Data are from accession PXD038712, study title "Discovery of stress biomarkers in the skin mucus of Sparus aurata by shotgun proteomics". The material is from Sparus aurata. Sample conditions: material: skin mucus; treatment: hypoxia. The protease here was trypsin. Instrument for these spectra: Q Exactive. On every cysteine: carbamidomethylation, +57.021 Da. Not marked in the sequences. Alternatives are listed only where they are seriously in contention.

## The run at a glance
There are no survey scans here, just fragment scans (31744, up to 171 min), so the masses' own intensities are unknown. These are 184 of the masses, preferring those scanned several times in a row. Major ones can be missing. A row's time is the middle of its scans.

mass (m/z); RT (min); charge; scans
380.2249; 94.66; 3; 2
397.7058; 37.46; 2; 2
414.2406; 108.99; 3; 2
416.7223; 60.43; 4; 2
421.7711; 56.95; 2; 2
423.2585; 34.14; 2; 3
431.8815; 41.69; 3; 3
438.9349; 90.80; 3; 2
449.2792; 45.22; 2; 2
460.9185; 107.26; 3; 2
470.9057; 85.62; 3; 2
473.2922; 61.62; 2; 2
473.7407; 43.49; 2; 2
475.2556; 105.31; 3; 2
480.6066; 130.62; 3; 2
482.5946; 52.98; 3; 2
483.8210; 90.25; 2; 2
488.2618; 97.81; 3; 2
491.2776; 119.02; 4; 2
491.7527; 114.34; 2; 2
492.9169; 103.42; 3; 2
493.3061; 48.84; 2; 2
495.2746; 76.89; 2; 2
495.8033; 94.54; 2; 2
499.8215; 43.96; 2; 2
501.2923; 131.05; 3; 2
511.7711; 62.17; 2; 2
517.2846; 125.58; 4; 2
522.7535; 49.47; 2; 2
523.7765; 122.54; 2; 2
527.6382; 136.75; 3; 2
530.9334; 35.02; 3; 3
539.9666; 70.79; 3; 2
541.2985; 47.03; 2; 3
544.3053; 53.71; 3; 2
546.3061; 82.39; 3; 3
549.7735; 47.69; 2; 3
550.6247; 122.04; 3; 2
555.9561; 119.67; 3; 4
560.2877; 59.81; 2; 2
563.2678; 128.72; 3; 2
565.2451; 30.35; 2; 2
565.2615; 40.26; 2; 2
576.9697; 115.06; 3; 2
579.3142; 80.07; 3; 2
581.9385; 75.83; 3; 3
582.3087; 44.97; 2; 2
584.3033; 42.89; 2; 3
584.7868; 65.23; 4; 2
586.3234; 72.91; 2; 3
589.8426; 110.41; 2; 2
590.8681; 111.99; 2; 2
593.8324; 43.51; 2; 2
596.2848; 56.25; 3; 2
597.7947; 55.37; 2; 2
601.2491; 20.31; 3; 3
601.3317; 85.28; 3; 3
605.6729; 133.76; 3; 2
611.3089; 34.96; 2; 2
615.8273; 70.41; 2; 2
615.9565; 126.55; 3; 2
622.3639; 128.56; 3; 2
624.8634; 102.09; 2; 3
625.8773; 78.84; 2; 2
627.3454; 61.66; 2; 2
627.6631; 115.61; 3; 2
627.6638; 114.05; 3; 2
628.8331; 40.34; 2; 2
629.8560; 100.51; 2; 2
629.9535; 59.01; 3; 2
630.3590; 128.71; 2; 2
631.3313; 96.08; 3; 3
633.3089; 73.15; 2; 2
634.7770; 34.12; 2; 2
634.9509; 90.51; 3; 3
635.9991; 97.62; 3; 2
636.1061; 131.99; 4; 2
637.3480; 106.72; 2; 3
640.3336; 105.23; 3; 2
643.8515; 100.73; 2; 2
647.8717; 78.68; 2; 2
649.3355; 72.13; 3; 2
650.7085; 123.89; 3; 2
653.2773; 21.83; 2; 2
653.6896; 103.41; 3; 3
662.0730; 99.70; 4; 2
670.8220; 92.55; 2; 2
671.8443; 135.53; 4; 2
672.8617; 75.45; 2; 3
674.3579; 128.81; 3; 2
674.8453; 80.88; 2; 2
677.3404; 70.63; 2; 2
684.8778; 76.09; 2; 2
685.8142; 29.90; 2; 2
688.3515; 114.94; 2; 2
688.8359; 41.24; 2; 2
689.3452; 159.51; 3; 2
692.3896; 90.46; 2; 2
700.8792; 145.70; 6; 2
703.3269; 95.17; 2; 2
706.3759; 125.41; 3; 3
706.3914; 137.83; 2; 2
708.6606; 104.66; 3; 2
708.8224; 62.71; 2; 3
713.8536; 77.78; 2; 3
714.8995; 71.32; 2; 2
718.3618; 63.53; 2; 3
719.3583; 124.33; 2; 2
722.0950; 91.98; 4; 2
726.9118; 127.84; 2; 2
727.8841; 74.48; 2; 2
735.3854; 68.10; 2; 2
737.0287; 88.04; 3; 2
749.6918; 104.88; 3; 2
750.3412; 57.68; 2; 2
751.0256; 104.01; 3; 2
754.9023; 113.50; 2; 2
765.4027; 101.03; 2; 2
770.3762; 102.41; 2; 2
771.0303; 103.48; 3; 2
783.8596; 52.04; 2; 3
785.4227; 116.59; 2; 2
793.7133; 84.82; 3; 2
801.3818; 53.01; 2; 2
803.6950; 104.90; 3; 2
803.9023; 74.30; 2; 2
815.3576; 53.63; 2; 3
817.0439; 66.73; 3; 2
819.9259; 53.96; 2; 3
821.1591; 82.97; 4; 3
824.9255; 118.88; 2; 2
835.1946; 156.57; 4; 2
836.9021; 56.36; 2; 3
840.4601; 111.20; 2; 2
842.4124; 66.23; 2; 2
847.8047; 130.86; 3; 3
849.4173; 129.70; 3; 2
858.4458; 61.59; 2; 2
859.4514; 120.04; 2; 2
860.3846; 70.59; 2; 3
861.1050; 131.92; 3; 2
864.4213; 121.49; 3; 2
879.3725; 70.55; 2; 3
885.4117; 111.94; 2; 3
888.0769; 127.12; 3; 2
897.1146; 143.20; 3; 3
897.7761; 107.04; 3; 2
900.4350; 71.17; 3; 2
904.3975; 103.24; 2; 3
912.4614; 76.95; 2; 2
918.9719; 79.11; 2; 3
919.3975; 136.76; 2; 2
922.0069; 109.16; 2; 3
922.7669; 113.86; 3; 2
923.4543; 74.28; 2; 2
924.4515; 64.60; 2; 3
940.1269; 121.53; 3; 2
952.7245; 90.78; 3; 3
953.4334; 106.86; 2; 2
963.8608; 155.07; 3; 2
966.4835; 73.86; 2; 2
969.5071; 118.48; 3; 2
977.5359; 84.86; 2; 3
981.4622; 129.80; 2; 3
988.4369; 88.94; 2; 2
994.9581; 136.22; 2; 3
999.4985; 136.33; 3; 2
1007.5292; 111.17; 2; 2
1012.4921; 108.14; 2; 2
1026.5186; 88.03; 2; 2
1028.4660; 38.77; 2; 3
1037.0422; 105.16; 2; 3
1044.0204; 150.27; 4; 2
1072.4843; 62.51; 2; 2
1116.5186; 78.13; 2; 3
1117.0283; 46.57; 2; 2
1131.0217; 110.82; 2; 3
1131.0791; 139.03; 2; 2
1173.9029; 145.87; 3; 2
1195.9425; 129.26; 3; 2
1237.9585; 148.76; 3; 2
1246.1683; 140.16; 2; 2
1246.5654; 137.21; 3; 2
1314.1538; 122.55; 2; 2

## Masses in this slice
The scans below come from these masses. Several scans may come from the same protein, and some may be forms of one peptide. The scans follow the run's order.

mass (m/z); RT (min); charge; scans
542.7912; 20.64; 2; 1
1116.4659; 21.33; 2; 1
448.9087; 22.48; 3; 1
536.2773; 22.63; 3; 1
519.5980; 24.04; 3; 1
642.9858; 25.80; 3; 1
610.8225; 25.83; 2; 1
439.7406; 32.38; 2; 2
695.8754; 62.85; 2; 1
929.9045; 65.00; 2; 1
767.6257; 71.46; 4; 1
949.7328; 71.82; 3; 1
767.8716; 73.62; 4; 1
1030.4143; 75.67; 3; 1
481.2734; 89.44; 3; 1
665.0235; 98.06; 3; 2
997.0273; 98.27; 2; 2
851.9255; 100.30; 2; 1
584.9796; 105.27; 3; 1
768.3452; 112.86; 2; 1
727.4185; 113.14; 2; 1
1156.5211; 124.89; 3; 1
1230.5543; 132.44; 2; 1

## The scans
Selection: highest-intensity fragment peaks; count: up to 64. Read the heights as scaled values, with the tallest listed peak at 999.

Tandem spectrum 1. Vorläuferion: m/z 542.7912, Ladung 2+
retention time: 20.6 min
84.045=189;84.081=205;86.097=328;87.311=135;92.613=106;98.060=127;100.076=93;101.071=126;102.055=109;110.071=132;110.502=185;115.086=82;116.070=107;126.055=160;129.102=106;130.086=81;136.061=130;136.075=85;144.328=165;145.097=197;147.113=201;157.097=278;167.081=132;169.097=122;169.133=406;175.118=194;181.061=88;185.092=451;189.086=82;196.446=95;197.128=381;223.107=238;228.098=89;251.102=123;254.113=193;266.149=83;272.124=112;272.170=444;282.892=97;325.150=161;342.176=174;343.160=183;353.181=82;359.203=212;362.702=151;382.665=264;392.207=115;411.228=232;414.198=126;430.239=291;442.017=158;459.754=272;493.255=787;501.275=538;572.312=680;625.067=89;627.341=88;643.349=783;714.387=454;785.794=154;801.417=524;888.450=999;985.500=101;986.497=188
Assigned peaks: y1 +R = 175.118, y3 +PS = 359.203, y4 +A = 430.239, y5 +A = 501.275, y6 +A = 572.312, y7 +A = 643.349, y8 +A = 714.387, y9 +S = 801.417, y10 +S = 888.450, y11 +P = 985.500, y11++ = 493.255, b2 +VP = 197.128, y3-NH3 = 342.176, y9-H2O++ = 392.207, b3-H2O = 266.149, b4-H2O = 353.181, a2 = 169.133, internal-PS-CO = 157.097, internal-PS-H2O = 167.081, internal-AP = 169.097, internal-PS = 185.092, internal-PSS-H2O = 254.113, internal-PSS = 272.124, internal-PSSA = 343.160, internal-PSSAA = 414.198
Potential peptides:
#1 VPSSAAAAAPSR, probability 99%
Source protein: Protein kinase C binding protein 1, like (ZMYND8, A0A671VNG7)

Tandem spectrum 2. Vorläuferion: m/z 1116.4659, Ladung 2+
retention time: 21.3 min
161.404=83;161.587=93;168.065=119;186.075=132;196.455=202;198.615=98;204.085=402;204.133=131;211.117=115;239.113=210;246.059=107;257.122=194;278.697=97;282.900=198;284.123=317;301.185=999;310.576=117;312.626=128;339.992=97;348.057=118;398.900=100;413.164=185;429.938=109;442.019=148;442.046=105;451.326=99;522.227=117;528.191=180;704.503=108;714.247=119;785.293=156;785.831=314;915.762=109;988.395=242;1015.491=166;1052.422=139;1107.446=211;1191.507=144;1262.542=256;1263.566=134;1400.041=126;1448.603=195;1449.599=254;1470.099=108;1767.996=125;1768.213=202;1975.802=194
Assigned peaks: y2 +GK = 204.133, y3 +P = 301.185, y11 = 1191.507, y12 +A = 1262.542, y14 +GE = 1448.603, y19 = 1975.802, y19++ = 988.395, y20++ +Q = 1052.422, b2 +QQ = 257.122, b2-H2O = 239.113, b5-H2O = 522.227, parent-H2O++ = 1107.446, internal-PAD = 284.123, internal-PADE = 413.164, internal-PADED = 528.191, y14 isotope = 1449.599
Potential peptides:
#1 QQPADEDGEAETNQDSSEPGK, probability 90%
Source protein: Synapse-associated protein 1 (SYAP1, A0A671TFG9)

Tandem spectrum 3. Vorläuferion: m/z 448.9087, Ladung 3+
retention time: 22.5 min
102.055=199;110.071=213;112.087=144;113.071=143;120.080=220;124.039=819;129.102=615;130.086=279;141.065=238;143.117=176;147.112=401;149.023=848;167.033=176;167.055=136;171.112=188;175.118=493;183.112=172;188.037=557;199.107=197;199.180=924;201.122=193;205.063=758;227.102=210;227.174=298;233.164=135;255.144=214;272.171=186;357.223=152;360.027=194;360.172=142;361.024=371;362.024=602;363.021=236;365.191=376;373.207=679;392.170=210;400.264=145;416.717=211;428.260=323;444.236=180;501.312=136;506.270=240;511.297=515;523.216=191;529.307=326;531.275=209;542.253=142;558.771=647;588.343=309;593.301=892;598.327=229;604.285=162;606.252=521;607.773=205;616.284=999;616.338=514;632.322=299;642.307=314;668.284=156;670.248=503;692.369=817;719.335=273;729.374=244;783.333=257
Assigned peaks: y1 +K = 147.112, y3 +PE = 373.207, y5 +GT = 531.275, y6 +T = 632.322, y7 +P = 729.374, y7++ = 365.191, b3 +RLS = 357.223, b4 +A = 428.260, b5 +T = 529.307, b6 +S = 616.338, y1-H2O = 129.102, y1-NH3 = 130.086, b5-H2O = 511.297, b6-H2O = 598.327, a4 = 400.264, a5 = 501.312, a6 = 588.343, E immonium = 102.055, R-NH3 immonium = 112.087
Potential peptides:
#1 RLSATSPTGTPEK, probability 99%
Source protein: Erythrocyte membrane protein band 4.1 like 1 (EPB41L1, A0A671Z3M3)

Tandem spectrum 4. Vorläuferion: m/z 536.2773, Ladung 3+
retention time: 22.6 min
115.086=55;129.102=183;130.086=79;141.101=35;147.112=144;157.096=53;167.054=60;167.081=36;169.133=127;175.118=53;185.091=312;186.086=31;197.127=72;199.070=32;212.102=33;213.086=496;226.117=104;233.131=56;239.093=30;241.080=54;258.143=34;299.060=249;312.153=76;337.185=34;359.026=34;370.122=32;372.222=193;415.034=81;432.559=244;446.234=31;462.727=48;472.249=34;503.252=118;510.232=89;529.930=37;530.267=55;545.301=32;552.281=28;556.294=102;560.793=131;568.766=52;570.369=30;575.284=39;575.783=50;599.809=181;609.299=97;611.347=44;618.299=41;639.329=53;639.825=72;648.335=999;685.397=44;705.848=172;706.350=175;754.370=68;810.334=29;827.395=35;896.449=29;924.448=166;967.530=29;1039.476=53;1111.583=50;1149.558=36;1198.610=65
Assigned peaks: y1 +K = 147.112, y3 +PQ = 372.222, y6 +PAA = 611.347, y9 +AER = 967.530, y11 +GS = 1111.583, y11++ = 556.294, y12 +S = 1198.610, y12++ = 599.809, y13++ +P = 648.335, y13+++ = 432.559, y14++ +D = 705.848, y15++ +P = 754.370, y15+++ = 503.252, b2 +VP = 197.127, b3 +D = 312.153, b13++ = 618.299, y1-H2O = 129.102, y1-NH3 = 130.086, y2-NH3 = 258.143, y13-H2O++ = 639.329, y13-NH3++ = 639.825, b13-H2O++ = 609.299, a2 = 169.133, parent-H2O+++ = 530.267, internal-PS-CO = 157.096, internal-PS-H2O = 167.081, internal-PS = 185.091, internal-PD = 213.086, internal-PQ = 226.117, internal-PAAP = 337.185, y14++ isotope = 706.350
Potential peptides:
#1 VPDPSGSAERPAAPQK, probability 99%
Source protein: Protein kinase C binding protein 1, like (ZMYND8, A0A671VNG7)

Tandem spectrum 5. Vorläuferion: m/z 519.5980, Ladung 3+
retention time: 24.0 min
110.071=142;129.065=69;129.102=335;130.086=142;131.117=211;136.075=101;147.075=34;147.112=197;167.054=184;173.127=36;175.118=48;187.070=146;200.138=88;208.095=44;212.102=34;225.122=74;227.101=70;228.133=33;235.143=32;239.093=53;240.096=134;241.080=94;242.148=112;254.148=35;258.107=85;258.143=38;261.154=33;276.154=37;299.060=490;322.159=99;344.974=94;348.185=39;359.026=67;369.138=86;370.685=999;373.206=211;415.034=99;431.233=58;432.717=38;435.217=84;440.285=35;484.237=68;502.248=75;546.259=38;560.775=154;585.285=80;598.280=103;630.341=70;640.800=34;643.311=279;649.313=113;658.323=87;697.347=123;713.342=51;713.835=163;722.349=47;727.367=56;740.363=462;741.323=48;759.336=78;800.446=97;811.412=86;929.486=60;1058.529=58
Assigned peaks: y1 +K = 147.112, y2 +E = 276.154, y3 +P = 373.206, y4 +E = 502.248, y5 +K = 630.341, y7 +GL = 800.446, y8 +E = 929.486, y9 +E = 1058.529, y11++ +EQ = 658.323, y12++ +Q = 722.349, b2 +LQ = 242.148, y1-H2O = 129.102, y1-NH3 = 130.086, y2-H2O = 258.143, y4-H2O = 484.237, y10-NH3++ = 585.285, y11-H2O++ = 649.313, y12-H2O++ = 713.342, y12-NH3++ = 713.835, b2-NH3 = 225.122
Potential peptides:
#1 LQEQEEGLKEPEK, probability 99%
Source protein: Bifunctional coenzyme A synthase (COASY, A0A671YIP6)

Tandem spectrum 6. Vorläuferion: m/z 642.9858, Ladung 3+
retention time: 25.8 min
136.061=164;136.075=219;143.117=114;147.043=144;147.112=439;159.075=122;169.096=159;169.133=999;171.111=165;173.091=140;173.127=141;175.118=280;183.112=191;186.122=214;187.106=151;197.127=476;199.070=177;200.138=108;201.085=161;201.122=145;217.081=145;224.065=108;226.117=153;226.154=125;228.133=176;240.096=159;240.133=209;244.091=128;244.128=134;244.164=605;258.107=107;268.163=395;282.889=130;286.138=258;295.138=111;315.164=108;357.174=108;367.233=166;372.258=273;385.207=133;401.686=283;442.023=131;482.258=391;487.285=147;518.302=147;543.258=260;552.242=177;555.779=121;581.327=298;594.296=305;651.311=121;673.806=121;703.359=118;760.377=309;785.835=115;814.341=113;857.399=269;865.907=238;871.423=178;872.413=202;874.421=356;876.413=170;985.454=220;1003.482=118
Assigned peaks: y1 +K = 147.112, y2 +P = 244.164, y3 +K = 372.258, y4 +D = 487.285, y6 +SE = 703.359, y7 +G = 760.377, y8 +N = 874.421, y12++ = 673.806, y16++ = 865.907, b2 +PV = 197.127, b3 +A = 268.163, b4 +V = 367.233, b5 +D = 482.258, b6 +V = 581.327, y2-H2O = 226.154, y8-NH3 = 857.399, y9-NH3 = 985.454, a2 = 169.133, internal-VA-CO = 143.117, internal-VS-H2O = 169.096, internal-VA = 171.111, internal-VS = 187.106, internal-SE-H2O = 199.070, internal-SE = 217.081, internal-EQ-H2O = 240.096, internal-DK = 244.128, internal-EQ = 258.107, internal-AVD = 286.138, internal-VAVD = 385.207
Potential peptides:
#1 PVAVDVSEQQNGSEDKPK, probability 99%
Source protein: EF-hand domain family, member D2 (EFHD2, A0A671TVG7)

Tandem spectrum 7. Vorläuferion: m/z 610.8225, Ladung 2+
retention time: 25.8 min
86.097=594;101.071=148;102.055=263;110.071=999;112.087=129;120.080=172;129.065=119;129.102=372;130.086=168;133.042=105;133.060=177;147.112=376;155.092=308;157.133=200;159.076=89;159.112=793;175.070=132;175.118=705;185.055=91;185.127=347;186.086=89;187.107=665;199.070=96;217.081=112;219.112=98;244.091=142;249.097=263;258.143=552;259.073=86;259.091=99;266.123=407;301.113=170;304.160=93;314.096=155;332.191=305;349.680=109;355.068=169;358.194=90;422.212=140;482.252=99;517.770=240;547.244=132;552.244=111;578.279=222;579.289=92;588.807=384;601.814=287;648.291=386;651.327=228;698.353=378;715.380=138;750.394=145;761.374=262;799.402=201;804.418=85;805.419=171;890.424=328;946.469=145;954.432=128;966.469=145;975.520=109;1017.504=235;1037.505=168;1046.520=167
Assigned peaks: y1 +R = 175.118, y2 +E = 304.160, y6 = 715.380, y6++ = 358.194, y8++ +FT = 482.252, y9++ +A = 517.770, b2 +SV = 187.107, b3 +A = 258.143, b10 = 1046.520, y6-NH3 = 698.353, y6-NH3++ = 349.680, y7-NH3 = 799.402, y8-NH3 = 946.469, y9-NH3 = 1017.504, a2 = 159.112, parent-H2O++ = 601.814, E immonium = 102.055, R-NH3 immonium = 112.087, F immonium = 120.080
Potential peptides:
#1 SVAFTPTRGER, probability 99%
Source protein: Beta-2-microglobulin (LOC115595308, A0A671TNM3)
Likely also present: LAASEVSAASSTK (2+), giving y1 = 147.112, b2 = 185.127, y7 = 651.327, y8 = 750.394, y10 = 966.469, y11 = 1037.505

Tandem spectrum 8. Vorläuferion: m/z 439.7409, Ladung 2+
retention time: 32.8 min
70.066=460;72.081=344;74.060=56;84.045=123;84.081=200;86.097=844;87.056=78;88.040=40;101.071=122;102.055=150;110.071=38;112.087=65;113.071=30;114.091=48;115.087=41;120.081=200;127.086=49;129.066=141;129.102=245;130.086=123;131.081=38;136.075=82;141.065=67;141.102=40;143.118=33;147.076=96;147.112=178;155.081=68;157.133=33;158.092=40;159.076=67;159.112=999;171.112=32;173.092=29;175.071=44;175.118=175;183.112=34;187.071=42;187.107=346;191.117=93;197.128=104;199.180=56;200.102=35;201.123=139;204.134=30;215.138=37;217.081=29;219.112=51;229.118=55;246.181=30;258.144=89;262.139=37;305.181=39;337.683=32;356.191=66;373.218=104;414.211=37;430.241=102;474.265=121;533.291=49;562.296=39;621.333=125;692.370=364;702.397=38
Against scan 7, this peptide measures about 342.16 Da lighter. Recurring here: scan 7's b2, b3 and y1. Moved by the same mass: that scan's y6 to 373.218 (y3 here).
Assigned peaks: y1 +R = 175.118, y3 +PT = 373.218, y4 +T = 474.265, y5 +F = 621.333, y6 +A = 692.370, b2 +SV = 187.107, b3 +A = 258.144, y1-NH3 = 158.092, y3-NH3 = 356.191, y6-H2O++ = 337.683, a2 = 159.112, internal-VA-CO = 143.118, internal-VA = 171.112, internal-AF-CO = 191.117, internal-AF = 219.112, P immonium = 70.066, V immonium = 72.081, T immonium = 74.060, R-NH3 immonium = 112.087, F immonium = 120.081
Potential peptides:
#1 SVAFTPTR, probability 99%
Source protein: Beta-2-microglobulin (LOC115595308, A0A671TNM3)

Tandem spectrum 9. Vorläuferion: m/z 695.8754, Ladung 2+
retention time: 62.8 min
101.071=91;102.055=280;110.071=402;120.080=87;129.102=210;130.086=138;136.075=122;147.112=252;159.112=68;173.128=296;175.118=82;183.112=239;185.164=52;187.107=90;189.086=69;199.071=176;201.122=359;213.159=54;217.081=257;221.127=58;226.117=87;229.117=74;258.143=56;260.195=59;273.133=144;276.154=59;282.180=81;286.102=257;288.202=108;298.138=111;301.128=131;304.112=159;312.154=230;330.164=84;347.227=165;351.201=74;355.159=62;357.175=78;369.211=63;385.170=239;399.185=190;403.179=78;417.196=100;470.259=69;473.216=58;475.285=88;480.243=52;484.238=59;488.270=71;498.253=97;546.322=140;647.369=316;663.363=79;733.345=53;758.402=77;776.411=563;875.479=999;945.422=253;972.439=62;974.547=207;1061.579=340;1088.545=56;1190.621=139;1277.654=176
Assigned peaks: y1 +K = 147.112, y2 +I = 260.195, y3 +S = 347.227, y4 +Q = 475.285, y5 +A = 546.322, y6 +T = 647.369, y7 +E = 776.411, y8 +V = 875.479, y9 +V = 974.547, y10 +S = 1061.579, y11 +E = 1190.621, y12 +S = 1277.654, b2 +IS = 201.122, b3 +E = 330.164, b4 +S = 417.196, y1-H2O = 129.102, y1-NH3 = 130.086, y7-H2O = 758.402, b2-H2O = 183.112, b3-H2O = 312.154, b4-H2O = 399.185, b5-H2O = 498.253, a2 = 173.128, internal-SV-CO = 159.112, internal-SV = 187.107, internal-SE-CO = 189.086, internal-SE-H2O = 199.071, internal-SE = 217.081, internal-VE = 229.117, internal-SES-H2O = 286.102, internal-SES = 304.112, internal-SESV = 403.179, Q immonium = 101.071, E immonium = 102.055
Potential peptides:
#1 ISESVVETAQSIK, probability 99%
Source protein: Synapse-associated protein 1 (SYAP1, A0A671TFG9)

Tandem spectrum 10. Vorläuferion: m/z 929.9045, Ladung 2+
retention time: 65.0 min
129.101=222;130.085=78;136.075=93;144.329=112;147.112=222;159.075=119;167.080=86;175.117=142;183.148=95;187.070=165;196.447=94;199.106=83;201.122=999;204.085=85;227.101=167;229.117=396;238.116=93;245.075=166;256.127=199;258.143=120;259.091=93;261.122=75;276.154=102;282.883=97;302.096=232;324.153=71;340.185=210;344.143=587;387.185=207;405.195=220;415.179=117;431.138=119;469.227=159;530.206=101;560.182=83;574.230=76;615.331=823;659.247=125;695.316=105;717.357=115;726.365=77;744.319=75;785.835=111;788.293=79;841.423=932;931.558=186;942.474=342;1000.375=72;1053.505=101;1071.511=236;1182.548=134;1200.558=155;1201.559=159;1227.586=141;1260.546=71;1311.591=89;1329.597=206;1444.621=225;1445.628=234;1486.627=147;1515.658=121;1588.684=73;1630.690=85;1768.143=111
Assigned peaks: y1 +K = 147.112, y2 +E = 276.154, y3 +E = 405.195, y5 +PI = 615.331, y7 +PE = 841.423, y8 +T = 942.474, y9 +E = 1071.511, y10 +E = 1200.558, y11 +E = 1329.597, y12 +D = 1444.621, y13 +A = 1515.658, y14 +D = 1630.690, b2 +DI = 229.117, b3 +D = 344.143, b4 +A = 415.179, b5 +D = 530.206, b6 +E = 659.247, b7 +E = 788.293, y1-H2O = 129.101, y1-NH3 = 130.085, y2-H2O = 258.143, y3-H2O = 387.185, y6-H2O = 726.365, y9-H2O = 1053.505, y10-H2O = 1182.548, y11-H2O = 1311.591, b9-H2O = 1000.375, a2 = 201.122, internal-DA-CO = 159.075, internal-DA = 187.070, internal-TP = 199.106, internal-PE = 227.101, internal-DE = 245.075, internal-EE = 259.091, internal-DAD = 302.096, internal-PEP = 324.153, internal-EPI = 340.185, internal-DADE = 431.138, internal-EPIE = 469.227, internal-PEPIEE = 695.316, y10 isotope = 1201.559, y12 isotope = 1445.628
Potential peptides:
#1 DIDADEEETPEPIEEK, probability 99%
Source protein: Sterile alpha motif domain containing 9 like (LOC115576357, A0A671X4C0)

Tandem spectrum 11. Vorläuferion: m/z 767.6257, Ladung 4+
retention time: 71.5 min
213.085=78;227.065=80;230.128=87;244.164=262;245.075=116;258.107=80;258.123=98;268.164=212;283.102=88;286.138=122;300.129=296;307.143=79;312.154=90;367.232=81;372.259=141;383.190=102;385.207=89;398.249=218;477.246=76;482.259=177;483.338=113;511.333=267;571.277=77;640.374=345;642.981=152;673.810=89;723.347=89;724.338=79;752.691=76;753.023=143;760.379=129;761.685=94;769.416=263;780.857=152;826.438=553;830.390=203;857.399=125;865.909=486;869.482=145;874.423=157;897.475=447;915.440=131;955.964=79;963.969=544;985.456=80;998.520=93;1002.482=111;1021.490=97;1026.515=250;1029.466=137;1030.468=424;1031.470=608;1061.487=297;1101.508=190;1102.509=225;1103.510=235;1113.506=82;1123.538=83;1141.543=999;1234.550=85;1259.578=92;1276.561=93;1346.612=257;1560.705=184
Compared with scan 6, the neutral mass is about 1140.54 Da heavier. Shared peaks include scan 6's y2, y3, y7, y8, y12++ and y16++.
Assigned peaks: y2 +PK = 244.164, y3 +K = 372.259, y7 = 760.379, y8 +N = 874.423, y9 +Q = 1002.482, y11 +EQ = 1259.578, y12 +S = 1346.612, y12++ = 673.810, y13++ +V = 723.347, y14 +D = 1560.705, y14++ = 780.857, y15++ +V = 830.390, y16++ +A = 865.909, y17++ +V = 915.440, y18++ +P = 963.969, y18+++ = 642.981, y19++ +D = 1021.490, y20+++ +E = 724.338, b3 +RLQ = 398.249, b4 +I = 511.333, b5 +E = 640.374, b6 +E = 769.416, b7 +G = 826.438, b8 +A = 897.475, b9 +E = 1026.515, b10 +D = 1141.543, b10++ = 571.277, y8-NH3 = 857.399, y9-NH3 = 985.456, y10-NH3 = 1113.506, b10-H2O = 1123.538, a4 = 483.338, a8 = 869.482, a9 = 998.520, internal-DP = 213.085, internal-ED-H2O = 227.065, internal-ED = 245.075, internal-EQ = 258.107, internal-PVA = 268.164, internal-AVD = 286.138, internal-QNG = 300.129, internal-DPV = 312.154, internal-PVAV = 367.232, internal-DPVA = 383.190, internal-VAVD = 385.207, internal-PVAVD = 482.259
Potential peptides:
#1 RLQIEEGAEDPVAVDVSEQQNGSEDKPK, probability 99%
Source protein: EF-hand domain family, member D2 (EFHD2, A0A671TVG7)

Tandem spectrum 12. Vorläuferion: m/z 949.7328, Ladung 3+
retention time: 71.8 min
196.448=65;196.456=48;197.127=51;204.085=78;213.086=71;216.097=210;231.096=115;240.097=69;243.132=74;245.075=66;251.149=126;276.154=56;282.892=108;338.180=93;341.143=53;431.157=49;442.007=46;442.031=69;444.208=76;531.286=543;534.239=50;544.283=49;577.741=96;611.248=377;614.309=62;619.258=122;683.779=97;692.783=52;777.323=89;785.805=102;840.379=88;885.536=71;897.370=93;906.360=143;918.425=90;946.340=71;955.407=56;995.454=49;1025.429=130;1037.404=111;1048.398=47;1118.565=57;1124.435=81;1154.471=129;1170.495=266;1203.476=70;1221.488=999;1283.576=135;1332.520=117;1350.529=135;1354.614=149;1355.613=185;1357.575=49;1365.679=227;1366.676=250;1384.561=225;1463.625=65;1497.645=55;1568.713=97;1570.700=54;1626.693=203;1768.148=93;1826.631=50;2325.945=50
Assigned peaks: y2 +EK = 276.154, y4 +EE = 534.239, y6 +QD = 777.323, y7 +E = 906.360, y8 +M = 1037.404, y9 +S = 1124.435, y10 +P = 1221.488, y10++ = 611.248, y11 +E = 1350.529, y12 +L = 1463.625, b2 +LH = 251.149, b3 +S = 338.180, b8 = 897.370, b9 +Q = 1025.429, b10 +E = 1154.471, b10++ = 577.741, b12 +TE = 1384.561, b12++ = 692.783, b13 +L = 1497.645, b14 +E = 1626.693, y10-H2O = 1203.476, y11-H2O = 1332.520, b11-H2O++ = 619.258, b12-H2O++ = 683.779, internal-ET-H2O = 213.086, internal-ET = 231.096, internal-EL = 243.132, internal-DE = 245.075, internal-PSMD = 431.157
Potential peptides:
#1 LHSPSMDEQETELEPSMEQDEEEK, probability 99%
Source protein: Erythrocyte membrane protein band 4.1 like 1 (EPB41L1, A0A671Z3M3)

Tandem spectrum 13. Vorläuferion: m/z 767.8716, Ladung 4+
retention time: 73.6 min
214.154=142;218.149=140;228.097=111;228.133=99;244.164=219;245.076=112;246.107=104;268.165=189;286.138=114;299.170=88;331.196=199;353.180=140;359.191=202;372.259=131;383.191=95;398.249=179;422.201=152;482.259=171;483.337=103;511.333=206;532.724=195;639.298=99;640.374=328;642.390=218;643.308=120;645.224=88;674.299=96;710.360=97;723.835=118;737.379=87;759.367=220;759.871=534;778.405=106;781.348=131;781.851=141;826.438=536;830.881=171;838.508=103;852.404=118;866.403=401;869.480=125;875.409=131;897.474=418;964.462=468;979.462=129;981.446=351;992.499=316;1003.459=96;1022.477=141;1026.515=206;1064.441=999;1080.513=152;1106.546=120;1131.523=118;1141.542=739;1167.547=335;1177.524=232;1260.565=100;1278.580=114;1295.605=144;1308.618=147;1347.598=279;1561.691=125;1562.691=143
Compared with scan 11, this peptide measures about 0.98 Da heavier. Recurring here: that scan's b4, b5, b7, b8, b9, b10, y2 and y3. Shifted by that mass, divided by the ion's charge: that scan's y8 to 875.409, y9 to 1003.459, y11 to 1260.565, y12 to 1347.598, y12++ to 674.299.
Assigned peaks: y2 +PK = 244.164, y3 +K = 372.259, y8 = 875.409, y9 +Q = 1003.459, y10 +Q = 1131.523, y11 +E = 1260.565, y12 +S = 1347.598, y12++ = 674.299, y13++ +V = 723.835, y14 +D = 1561.691, y14++ = 781.348, y15++ +V = 830.881, y16++ +A = 866.403, y18++ +PV = 964.462, y18+++ = 643.308, b3 +RLQ = 398.249, b4 +I = 511.333, b5 +E = 640.374, b7 +EG = 826.438, b8 +A = 897.474, b9 +E = 1026.515, b10 +D = 1141.542, a4 = 483.337, a8 = 869.480, internal-ED = 245.076, internal-PVA = 268.165, internal-AVD = 286.138, internal-DPVA = 383.191, internal-PVAVD = 482.259, y14++ isotope = 781.851, y14 isotope = 1562.691
Potential peptides:
#1 RLQIEEGAEDPVAVDVSEQQN(+0.98)GSEDKPK, probability 90%
Source protein: EF-hand domain family, member D2 (EFHD2, A0A671TVG7)

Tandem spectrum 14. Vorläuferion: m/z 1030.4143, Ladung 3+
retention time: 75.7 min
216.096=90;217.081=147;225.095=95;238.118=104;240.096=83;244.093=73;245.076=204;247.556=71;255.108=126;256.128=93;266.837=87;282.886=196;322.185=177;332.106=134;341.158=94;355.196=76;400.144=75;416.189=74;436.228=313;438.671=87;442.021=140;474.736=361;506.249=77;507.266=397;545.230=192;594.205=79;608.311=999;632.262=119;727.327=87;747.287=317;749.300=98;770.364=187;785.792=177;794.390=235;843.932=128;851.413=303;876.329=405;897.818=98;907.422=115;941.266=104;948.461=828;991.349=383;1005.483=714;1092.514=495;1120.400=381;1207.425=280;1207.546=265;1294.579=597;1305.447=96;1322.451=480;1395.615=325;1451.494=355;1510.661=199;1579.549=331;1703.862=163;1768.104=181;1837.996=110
Assigned peaks: y2 +FR = 322.185, y3 +N = 436.228, y4 +A = 507.266, y5 +T = 608.311, y6 +W = 794.390, y7 +G = 851.413, y8 +P = 948.461, y8++ = 474.736, y9 +G = 1005.483, y10 +S = 1092.514, y11 +D = 1207.546, y12 +S = 1294.579, y13 +T = 1395.615, b4 = 416.189, b5 +E = 545.230, b6 +S = 632.262, b7 +D = 747.287, b8 +E = 876.329, b8++ = 438.671, b9 +D = 991.349, b10 +E = 1120.400, b11 +S = 1207.425, b12 +D = 1322.451, b13 +E = 1451.494, b14 +Q = 1579.549, b16++ +NT = 897.818, b2-NH3 = 255.108, internal-NT = 216.096, internal-SE = 217.081, internal-DE = 245.076, internal-ESD = 332.106, internal-PGW = 341.158
Potential peptides:
#1 DRGSESDEDESDEQNTSDSGPGWTANFR isolated at M+1, probability 95%
Source protein: Protein phosphatase 6, regulatory subunit 2a (PPP6R2, A0A671Y9Z8)

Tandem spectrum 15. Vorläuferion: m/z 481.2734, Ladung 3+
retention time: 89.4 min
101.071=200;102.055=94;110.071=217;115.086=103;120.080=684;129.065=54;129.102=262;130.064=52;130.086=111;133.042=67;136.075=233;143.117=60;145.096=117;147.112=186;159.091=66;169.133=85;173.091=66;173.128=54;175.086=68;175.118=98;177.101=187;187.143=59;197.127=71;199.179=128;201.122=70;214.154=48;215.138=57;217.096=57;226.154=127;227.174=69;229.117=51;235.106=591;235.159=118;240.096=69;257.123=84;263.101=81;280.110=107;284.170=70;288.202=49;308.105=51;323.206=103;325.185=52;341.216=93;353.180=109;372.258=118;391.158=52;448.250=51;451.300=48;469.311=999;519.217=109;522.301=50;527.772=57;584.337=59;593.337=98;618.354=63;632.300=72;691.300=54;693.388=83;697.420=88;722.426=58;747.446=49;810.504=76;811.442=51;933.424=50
Assigned peaks: y1 +K = 147.112, y3 +PK = 372.258, y4 +P = 469.311, y4++ = 235.159, y5 +D = 584.337, y6 +L = 697.420, y7 +L = 810.504, b2 +DF = 263.101, b3 +Q = 391.158, b4 +Q = 519.217, b5 +I = 632.300, y1-H2O = 129.102, y1-NH3 = 130.086, y4-H2O = 451.300, a2 = 235.106, internal-IL-CO = 199.179, internal-LD-CO = 201.122, internal-PK = 226.154, internal-IL = 227.174, internal-LD = 229.117, internal-QQ = 257.123, internal-PPK = 323.206, Q immonium = 101.071, F immonium = 120.080
Potential peptides:
#1 DFQQILLDPPKK, probability 99%
Source protein: Protein phosphatase 6, regulatory subunit 2a (PPP6R2, A0A671Y9Z8)

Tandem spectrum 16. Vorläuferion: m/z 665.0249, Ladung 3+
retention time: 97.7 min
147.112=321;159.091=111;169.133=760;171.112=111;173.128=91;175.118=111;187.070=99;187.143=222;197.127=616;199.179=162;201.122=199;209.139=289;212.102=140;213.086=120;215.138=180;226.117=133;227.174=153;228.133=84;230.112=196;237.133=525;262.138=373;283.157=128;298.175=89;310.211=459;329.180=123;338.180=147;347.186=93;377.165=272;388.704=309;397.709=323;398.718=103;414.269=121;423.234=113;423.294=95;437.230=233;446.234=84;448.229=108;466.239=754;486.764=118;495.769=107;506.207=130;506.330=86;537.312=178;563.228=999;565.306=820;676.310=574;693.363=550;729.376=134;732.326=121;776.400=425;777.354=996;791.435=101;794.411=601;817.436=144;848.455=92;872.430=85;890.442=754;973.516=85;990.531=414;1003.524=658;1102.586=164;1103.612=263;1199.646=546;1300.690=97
Assigned peaks: y1 +K = 147.112, y2 +D = 262.138, y3 +D = 377.165, y4 +E = 506.207, y5 +G = 563.228, y6 +L = 676.310, y7 +T = 777.354, y8 +L = 890.442, y9 +L = 1003.524, y10 +V = 1102.586, y11 +P = 1199.646, y12 +T = 1300.690, b2 +HV = 237.133, b3 +T = 338.180, b4 +Q = 466.239, b5 +V = 565.306, b5++ = 283.157, b6 +Q = 693.363, b6++ = 347.186, b7 +T = 794.411, b7++ = 397.709, b8++ +P = 446.234, b9 +V = 990.531, b9++ = 495.769, b10 +L = 1103.612, y8-H2O = 872.430, b4-H2O = 448.229, b7-H2O = 776.400, b7-H2O++ = 388.704, b8-H2O++ = 437.230, b9-H2O++ = 486.764, a2 = 209.139, a5 = 537.312, internal-PV-CO = 169.133, internal-LG = 171.112, internal-VT-CO = 173.128, internal-GE = 187.070, internal-LT-CO = 187.143, internal-PV = 197.127, internal-LL-CO = 199.179, internal-VT = 201.122, internal-TQ-H2O = 212.102, internal-LT = 215.138, internal-LL = 227.174, internal-QV = 228.133, internal-TQ = 230.112, internal-TPV = 298.175, internal-PVL = 310.211, internal-VTQ = 329.180, internal-PVLL = 423.294
Potential peptides:
#1 HVTQVQTPVLLTLGEDDK, probability 99%
Source protein: Acylamino-acid-releasing enzyme (apeh, A0A671UZN5)

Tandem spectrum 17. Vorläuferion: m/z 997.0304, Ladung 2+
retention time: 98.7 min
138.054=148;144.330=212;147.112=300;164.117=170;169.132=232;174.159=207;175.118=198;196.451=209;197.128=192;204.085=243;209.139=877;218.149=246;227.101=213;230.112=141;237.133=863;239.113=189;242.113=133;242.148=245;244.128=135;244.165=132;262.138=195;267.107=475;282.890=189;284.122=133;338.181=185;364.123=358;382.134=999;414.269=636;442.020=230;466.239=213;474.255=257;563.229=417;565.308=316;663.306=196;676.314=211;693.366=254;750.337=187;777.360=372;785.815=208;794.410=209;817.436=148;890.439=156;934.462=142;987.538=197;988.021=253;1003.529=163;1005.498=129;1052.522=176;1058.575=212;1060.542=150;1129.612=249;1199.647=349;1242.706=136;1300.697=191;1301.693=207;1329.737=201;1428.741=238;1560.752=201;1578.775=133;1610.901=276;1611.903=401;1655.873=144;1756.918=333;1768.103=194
Same neutral mass as scan 16, at another charge. The peaks in common include scan 16's y2, y5, y6, y7, y8, y9, y11 and y12.
Assigned peaks: y1 +K = 147.112, y2 +D = 262.138, y5 +GED = 563.229, y6 +L = 676.314, y7 +T = 777.360, y8 +L = 890.439, y9 +L = 1003.529, y11 +PV = 1199.647, y12 +T = 1300.697, y13 +Q = 1428.741, y15 +QV = 1655.873, y16 +T = 1756.918, b2 +HV = 237.133, b3 +T = 338.181, b4 +Q = 466.239, b5 +V = 565.308, b6 +Q = 693.366, b7 +T = 794.410, y2-H2O = 244.128, a2 = 209.139, parent-H2O++ = 988.021, y12 isotope = 1301.693
Potential peptides:
#1 HVTQVQTPVLLTLGEDDK, probability 99%
Source protein: Acylamino-acid-releasing enzyme (apeh, A0A671UZN5)

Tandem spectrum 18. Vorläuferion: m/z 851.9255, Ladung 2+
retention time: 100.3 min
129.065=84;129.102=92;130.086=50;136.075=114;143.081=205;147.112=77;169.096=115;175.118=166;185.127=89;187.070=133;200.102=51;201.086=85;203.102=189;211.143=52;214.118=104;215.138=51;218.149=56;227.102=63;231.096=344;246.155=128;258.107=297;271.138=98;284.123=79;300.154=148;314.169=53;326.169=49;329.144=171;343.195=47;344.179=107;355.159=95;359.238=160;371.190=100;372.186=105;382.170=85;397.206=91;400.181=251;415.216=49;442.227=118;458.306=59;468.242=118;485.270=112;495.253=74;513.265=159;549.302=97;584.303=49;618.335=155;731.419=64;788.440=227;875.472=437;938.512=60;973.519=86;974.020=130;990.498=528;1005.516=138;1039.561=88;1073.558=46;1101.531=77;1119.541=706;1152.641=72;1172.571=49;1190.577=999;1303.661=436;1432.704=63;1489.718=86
Assigned peaks: y1 +R = 175.118, y2 +A = 246.155, y3 +L = 359.238, y4 +V = 458.306, y5 +C = 618.335, y6 +L = 731.419, y7 +G = 788.440, y8 +S = 875.472, y9 +D = 990.498, y10 +E = 1119.541, y11 +A = 1190.577, y12 +L = 1303.661, y13 +E = 1432.704, y14 +G = 1489.718, b2 +AA = 143.081, b3 +A = 214.118, b4 +G = 271.138, b5 +E = 400.181, b6 +L = 513.265, b7 +A = 584.303, y10-H2O = 1101.531, y11-H2O = 1172.571, b5-H2O = 382.170, b6-H2O = 495.253, a5 = 372.186, a6 = 485.270, internal-AG = 129.065, internal-LA = 185.127, internal-GE = 187.070, internal-AAG = 200.102, internal-AE = 201.086, internal-AGE = 258.107, internal-GEL = 300.154, internal-ELA = 314.169, internal-AAGE = 329.144, internal-AGEL = 371.190
Potential peptides:
#1 AAAGELAEDSGLCVLAR, probability 99%
Source protein: EF-hand domain family, member D2 (EFHD2, A0A671TVG7)

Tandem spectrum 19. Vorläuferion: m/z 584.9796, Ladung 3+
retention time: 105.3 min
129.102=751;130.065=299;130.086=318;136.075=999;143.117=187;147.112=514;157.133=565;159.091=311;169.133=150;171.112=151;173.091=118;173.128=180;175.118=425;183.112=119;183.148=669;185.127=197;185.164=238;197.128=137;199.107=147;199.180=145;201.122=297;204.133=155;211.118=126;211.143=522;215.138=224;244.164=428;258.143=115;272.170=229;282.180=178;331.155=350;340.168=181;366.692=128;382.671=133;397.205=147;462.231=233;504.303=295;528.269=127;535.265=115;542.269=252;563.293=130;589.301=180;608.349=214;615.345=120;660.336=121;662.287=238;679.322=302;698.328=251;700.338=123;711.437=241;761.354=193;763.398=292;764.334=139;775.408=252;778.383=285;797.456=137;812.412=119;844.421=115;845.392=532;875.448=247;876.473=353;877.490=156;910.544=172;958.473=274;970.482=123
Assigned peaks: y1 +K = 147.112, y3 +WE = 462.231, y6 +STL = 763.398, y7 +L = 876.473, b6 = 679.322, b6++ = 340.168, b7 +V = 778.383, y1-H2O = 129.102, y1-NH3 = 130.086, y2-H2O = 258.143, b6-NH3 = 662.287, b6-H2O++ = 331.155, b7-NH3 = 761.354, W immonium = 159.091
Potential peptides:
#1 QVEHANVVLSTLWEK, probability 90%
Source protein: Bifunctional coenzyme A synthase (COASY, A0A671YIP6)

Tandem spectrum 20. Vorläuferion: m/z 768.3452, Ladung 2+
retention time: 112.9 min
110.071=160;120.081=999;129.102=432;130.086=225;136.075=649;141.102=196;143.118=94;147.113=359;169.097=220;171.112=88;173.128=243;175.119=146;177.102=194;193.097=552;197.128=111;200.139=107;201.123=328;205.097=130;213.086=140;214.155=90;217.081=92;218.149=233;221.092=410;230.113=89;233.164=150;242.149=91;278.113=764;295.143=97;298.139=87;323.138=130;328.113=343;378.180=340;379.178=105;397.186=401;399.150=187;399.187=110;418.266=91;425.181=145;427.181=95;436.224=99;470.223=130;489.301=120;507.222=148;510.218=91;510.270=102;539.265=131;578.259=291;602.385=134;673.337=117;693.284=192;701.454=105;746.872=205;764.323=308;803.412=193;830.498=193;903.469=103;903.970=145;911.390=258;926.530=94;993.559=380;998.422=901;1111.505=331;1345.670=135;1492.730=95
Assigned peaks: y1 +K = 147.113, y2 +A = 218.149, y3 +C = 378.180, y4 +E = 507.222, y5 +A = 578.259, y6 +D = 693.284, y7 +A = 764.323, y8 +F = 911.390, y9 +S = 998.422, y10 +I = 1111.505, b2 +GY = 221.092, b3 +G = 278.113, b4 +F = 425.181, y1-H2O = 129.102, y1-NH3 = 130.086, y2-H2O = 200.139, y2-NH3 = 201.123, a2 = 193.097, a4 = 397.186, internal-GF-CO = 177.102, internal-GF = 205.097, F immonium = 120.081, Y immonium = 136.075
Potential peptides:
#1 GYGFISFADAECAK, probability 99%
Source protein: RNA-binding protein 39 (RBM39, A0A671XHN3)

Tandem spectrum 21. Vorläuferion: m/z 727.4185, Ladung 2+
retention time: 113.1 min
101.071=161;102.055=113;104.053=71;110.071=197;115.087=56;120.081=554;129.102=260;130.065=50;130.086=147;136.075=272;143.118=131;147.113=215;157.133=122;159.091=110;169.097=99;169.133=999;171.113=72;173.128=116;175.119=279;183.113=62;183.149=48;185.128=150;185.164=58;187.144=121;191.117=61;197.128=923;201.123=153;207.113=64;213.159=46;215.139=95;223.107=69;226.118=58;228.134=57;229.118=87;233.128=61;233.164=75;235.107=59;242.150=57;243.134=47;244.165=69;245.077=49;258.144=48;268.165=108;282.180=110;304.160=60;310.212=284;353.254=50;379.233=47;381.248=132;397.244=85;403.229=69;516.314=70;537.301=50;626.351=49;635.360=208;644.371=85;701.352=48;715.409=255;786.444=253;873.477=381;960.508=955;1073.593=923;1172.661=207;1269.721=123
Assigned peaks: y1 +R = 175.119, y2 +E = 304.160, y3 +V = 403.229, y4 +L = 516.314, y5 +Q = 644.371, y6 +A = 715.409, y7 +A = 786.444, y8 +S = 873.477, y9 +S = 960.508, y10 +L = 1073.593, y10++ = 537.301, y11 +V = 1172.661, y12 +P = 1269.721, y12++ = 635.360, b2 +IA = 185.128, b3 +P = 282.180, b4 +V = 381.248, a2 = 157.133, a4 = 353.254, internal-AP = 169.097, internal-PV-CO = 169.133, internal-LS-CO = 173.128, internal-LS-H2O = 183.113, internal-VL-CO = 185.164, internal-PV = 197.128, internal-LS = 201.123, internal-VL = 213.159, internal-VE = 229.118, internal-QL = 242.150, internal-APV = 268.165, internal-PVL = 310.212, internal-PVLS = 397.244, Q immonium = 101.071, E immonium = 102.055
Potential peptides:
#1 IAPVLSSAAQLVER, probability 90%
Source protein: Bifunctional coenzyme A synthase (COASY, A0A671YIP6)

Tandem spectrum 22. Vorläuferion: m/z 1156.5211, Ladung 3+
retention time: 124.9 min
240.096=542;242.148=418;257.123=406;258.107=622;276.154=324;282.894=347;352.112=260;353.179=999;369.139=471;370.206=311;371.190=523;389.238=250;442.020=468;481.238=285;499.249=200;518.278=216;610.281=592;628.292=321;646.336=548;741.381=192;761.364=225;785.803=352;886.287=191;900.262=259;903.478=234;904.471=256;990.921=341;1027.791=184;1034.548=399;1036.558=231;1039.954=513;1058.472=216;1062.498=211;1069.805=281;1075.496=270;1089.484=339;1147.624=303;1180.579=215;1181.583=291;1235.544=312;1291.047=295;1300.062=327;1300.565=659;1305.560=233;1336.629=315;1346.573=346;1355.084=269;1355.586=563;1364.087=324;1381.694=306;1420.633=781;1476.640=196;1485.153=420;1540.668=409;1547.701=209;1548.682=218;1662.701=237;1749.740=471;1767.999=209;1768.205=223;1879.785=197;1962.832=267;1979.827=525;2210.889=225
Assigned peaks: y2 +EK = 276.154, y3 +I = 389.238, y4 +E = 518.278, y5 +Q = 646.336, y6 +D = 761.364, y8 +QW = 1075.496, y10 +DD = 1305.560, y12 +NK = 1547.701, y13 +D = 1662.701, y14 +S = 1749.740, y16 +TE = 1979.827, y17++ +V = 1039.954, y18++ +V = 1089.484, y20++ +YE = 1235.544, y21++ +E = 1300.062, y22++ +Q = 1364.087, y23++ +L = 1420.633, y24++ +E = 1485.153, b3 +ELQ = 371.190, b4 +Q = 499.249, b5 +E = 628.292, b6 +L = 741.381, y8-NH3 = 1058.472, y16-NH3 = 1962.832, y21-H2O++ = 1291.047, y22-H2O++ = 1355.084, y22-NH3++ = 1355.586, y24-NH3++ = 1476.640, y25-NH3++ = 1540.668, b3-H2O = 353.179, b4-H2O = 481.238, b5-H2O = 610.281, internal-QE-H2O = 240.096, internal-LQ = 242.148, internal-QQ = 257.123, internal-QE = 258.107, internal-LQQ = 370.206, y21++ isotope = 1300.565
Potential peptides:
#1 ELQQELQEYEVVTESDNKDDQWDQEIEK, probability 90%
#2 EQLQELQEYEVVTESDNKDDQWDQEIEK, probability 5%
These differ by one swap of neighbours.
Source protein: Synapse-associated protein 1 (SYAP1, A0A671TFG9)

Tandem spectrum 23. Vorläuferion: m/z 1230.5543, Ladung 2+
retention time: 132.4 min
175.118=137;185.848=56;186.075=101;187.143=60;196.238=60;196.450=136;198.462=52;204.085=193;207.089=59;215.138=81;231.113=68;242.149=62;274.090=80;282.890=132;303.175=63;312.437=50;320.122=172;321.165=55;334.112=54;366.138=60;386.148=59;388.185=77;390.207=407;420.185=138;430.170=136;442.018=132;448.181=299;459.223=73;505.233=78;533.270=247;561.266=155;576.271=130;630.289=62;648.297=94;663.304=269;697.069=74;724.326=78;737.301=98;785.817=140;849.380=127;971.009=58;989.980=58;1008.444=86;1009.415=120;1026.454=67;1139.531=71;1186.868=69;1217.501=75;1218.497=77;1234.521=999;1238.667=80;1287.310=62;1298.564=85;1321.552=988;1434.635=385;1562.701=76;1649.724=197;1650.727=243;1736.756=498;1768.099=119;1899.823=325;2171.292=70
Assigned peaks: y1 +R = 175.118, y2 +Q = 303.175, y3 +S = 390.207, y4 +D = 505.233, y5 +A = 576.271, y6 +S = 663.304, y7 +W = 849.380, y8 +C = 1009.415, y10 +PQ = 1234.521, y11 +S = 1321.552, y12 +L = 1434.635, y13 +Q = 1562.701, y14 +S = 1649.724, y15 +S = 1736.756, y16 +Y = 1899.823, b3 +DGF = 320.122, b5 +AG = 448.181, b6 +I = 561.266, b7 +Y = 724.326, b10 +SSQ = 1026.454, b11 +L = 1139.531, y10-NH3 = 1217.501, b5-H2O = 430.170, b10-H2O = 1008.444, a5 = 420.185, a6 = 533.270, internal-QL = 242.149, internal-PQC = 386.148, y10-NH3 isotope = 1218.497, y14 isotope = 1650.727
Potential peptides:
#1 DGFAGIYSSQLSPQCWSADSQR, probability 90%
Source protein: Acylamino-acid-releasing enzyme (apeh, A0A671UZN5)

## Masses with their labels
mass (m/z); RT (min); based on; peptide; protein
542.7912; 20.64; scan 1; VPSSAAAAAPSR; ZMYND8
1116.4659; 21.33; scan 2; QQPADEDGEAETNQDSSEPGK; SYAP1
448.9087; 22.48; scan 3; RLSATSPTGTPEK; EPB41L1
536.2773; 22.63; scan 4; VPDPSGSAERPAAPQK; ZMYND8
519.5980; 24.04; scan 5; LQEQEEGLKEPEK; COASY
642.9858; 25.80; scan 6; PVAVDVSEQQNGSEDKPK; EFHD2
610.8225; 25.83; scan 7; SVAFTPTRGER; Beta-2-microglobulin (A0A671TNM3)
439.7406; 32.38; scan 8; SVAFTPTR; Beta-2-microglobulin (A0A671TNM3)
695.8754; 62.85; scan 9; ISESVVETAQSIK; SYAP1
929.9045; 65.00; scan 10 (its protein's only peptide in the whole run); DIDADEEETPEPIEEK; Sterile alpha motif domain containing 9 like (A0A671X4C0) (rests on one peptide)
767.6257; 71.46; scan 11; RLQIEEGAEDPVAVDVSEQQNGSEDKPK; EFHD2
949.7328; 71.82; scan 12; LHSPSMDEQETELEPSMEQDEEEK; EPB41L1
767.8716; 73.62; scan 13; RLQIEEGAEDPVAVDVSEQQN(+0.98)GSEDKPK; EFHD2
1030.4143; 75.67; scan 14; DRGSESDEDESDEQNTSDSGPGWTANFR isolated at M+1; PPP6R2
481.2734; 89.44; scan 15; DFQQILLDPPKK; PPP6R2
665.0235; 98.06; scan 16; HVTQVQTPVLLTLGEDDK; apeh
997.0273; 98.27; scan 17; HVTQVQTPVLLTLGEDDK; apeh
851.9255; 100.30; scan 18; AAAGELAEDSGLCVLAR; EFHD2
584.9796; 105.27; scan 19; QVEHANVVLSTLWEK; COASY
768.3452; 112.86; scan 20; GYGFISFADAECAK; RBM39
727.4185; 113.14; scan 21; IAPVLSSAAQLVER; COASY
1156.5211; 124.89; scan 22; ELQQELQEYEVVTESDNKDDQWDQEIEK; SYAP1
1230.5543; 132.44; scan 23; DGFAGIYSSQLSPQCWSADSQR; apeh

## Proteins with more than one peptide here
- Scans 1 and 4: 2 peptides of Protein kinase C binding protein 1, like (ZMYND8, A0A671VNG7). These scans cover residues 29-44 and 765-776 of its 1161 residues.
- Scans 2, 9 and 22: 3 peptides of Synapse-associated protein 1 (SYAP1, A0A671TFG9). These scans cover residues 43-63, 80-92 and 332-359 of its 366 residues.
- Scans 3 and 12: 2 peptides of Erythrocyte membrane protein band 4.1 like 1 (EPB41L1, A0A671Z3M3). These scans cover residues 416-439 and 528-540 of its 1349 residues.
- Scans 5, 19 and 21: 3 peptides of Bifunctional coenzyme A synthase (COASY, A0A671YIP6). These scans cover residues 22-35, 161-173 and 514-528 of its 553 residues.
- Scans 6, 11, 13 and 18: 3 peptides of EF-hand domain family, member D2 (EFHD2, A0A671TVG7). These scans cover residues 13-40 and 153-169 of its 233 residues.
- Scans 7 and 8: 2 peptides of Beta-2-microglobulin (LOC115595308, A0A671TNM3). These scans cover residues 86-96 of its 116 residues.
- Scans 14 and 15: 2 peptides of Protein phosphatase 6, regulatory subunit 2a (PPP6R2, A0A671Y9Z8). These scans cover residues 314-325 and 684-711 of its 893 residues.
- Scans 16, 17 and 23: 2 peptides of Acylamino-acid-releasing enzyme (apeh, A0A671UZN5). These scans cover residues 374-395 and 679-696 of its 752 residues.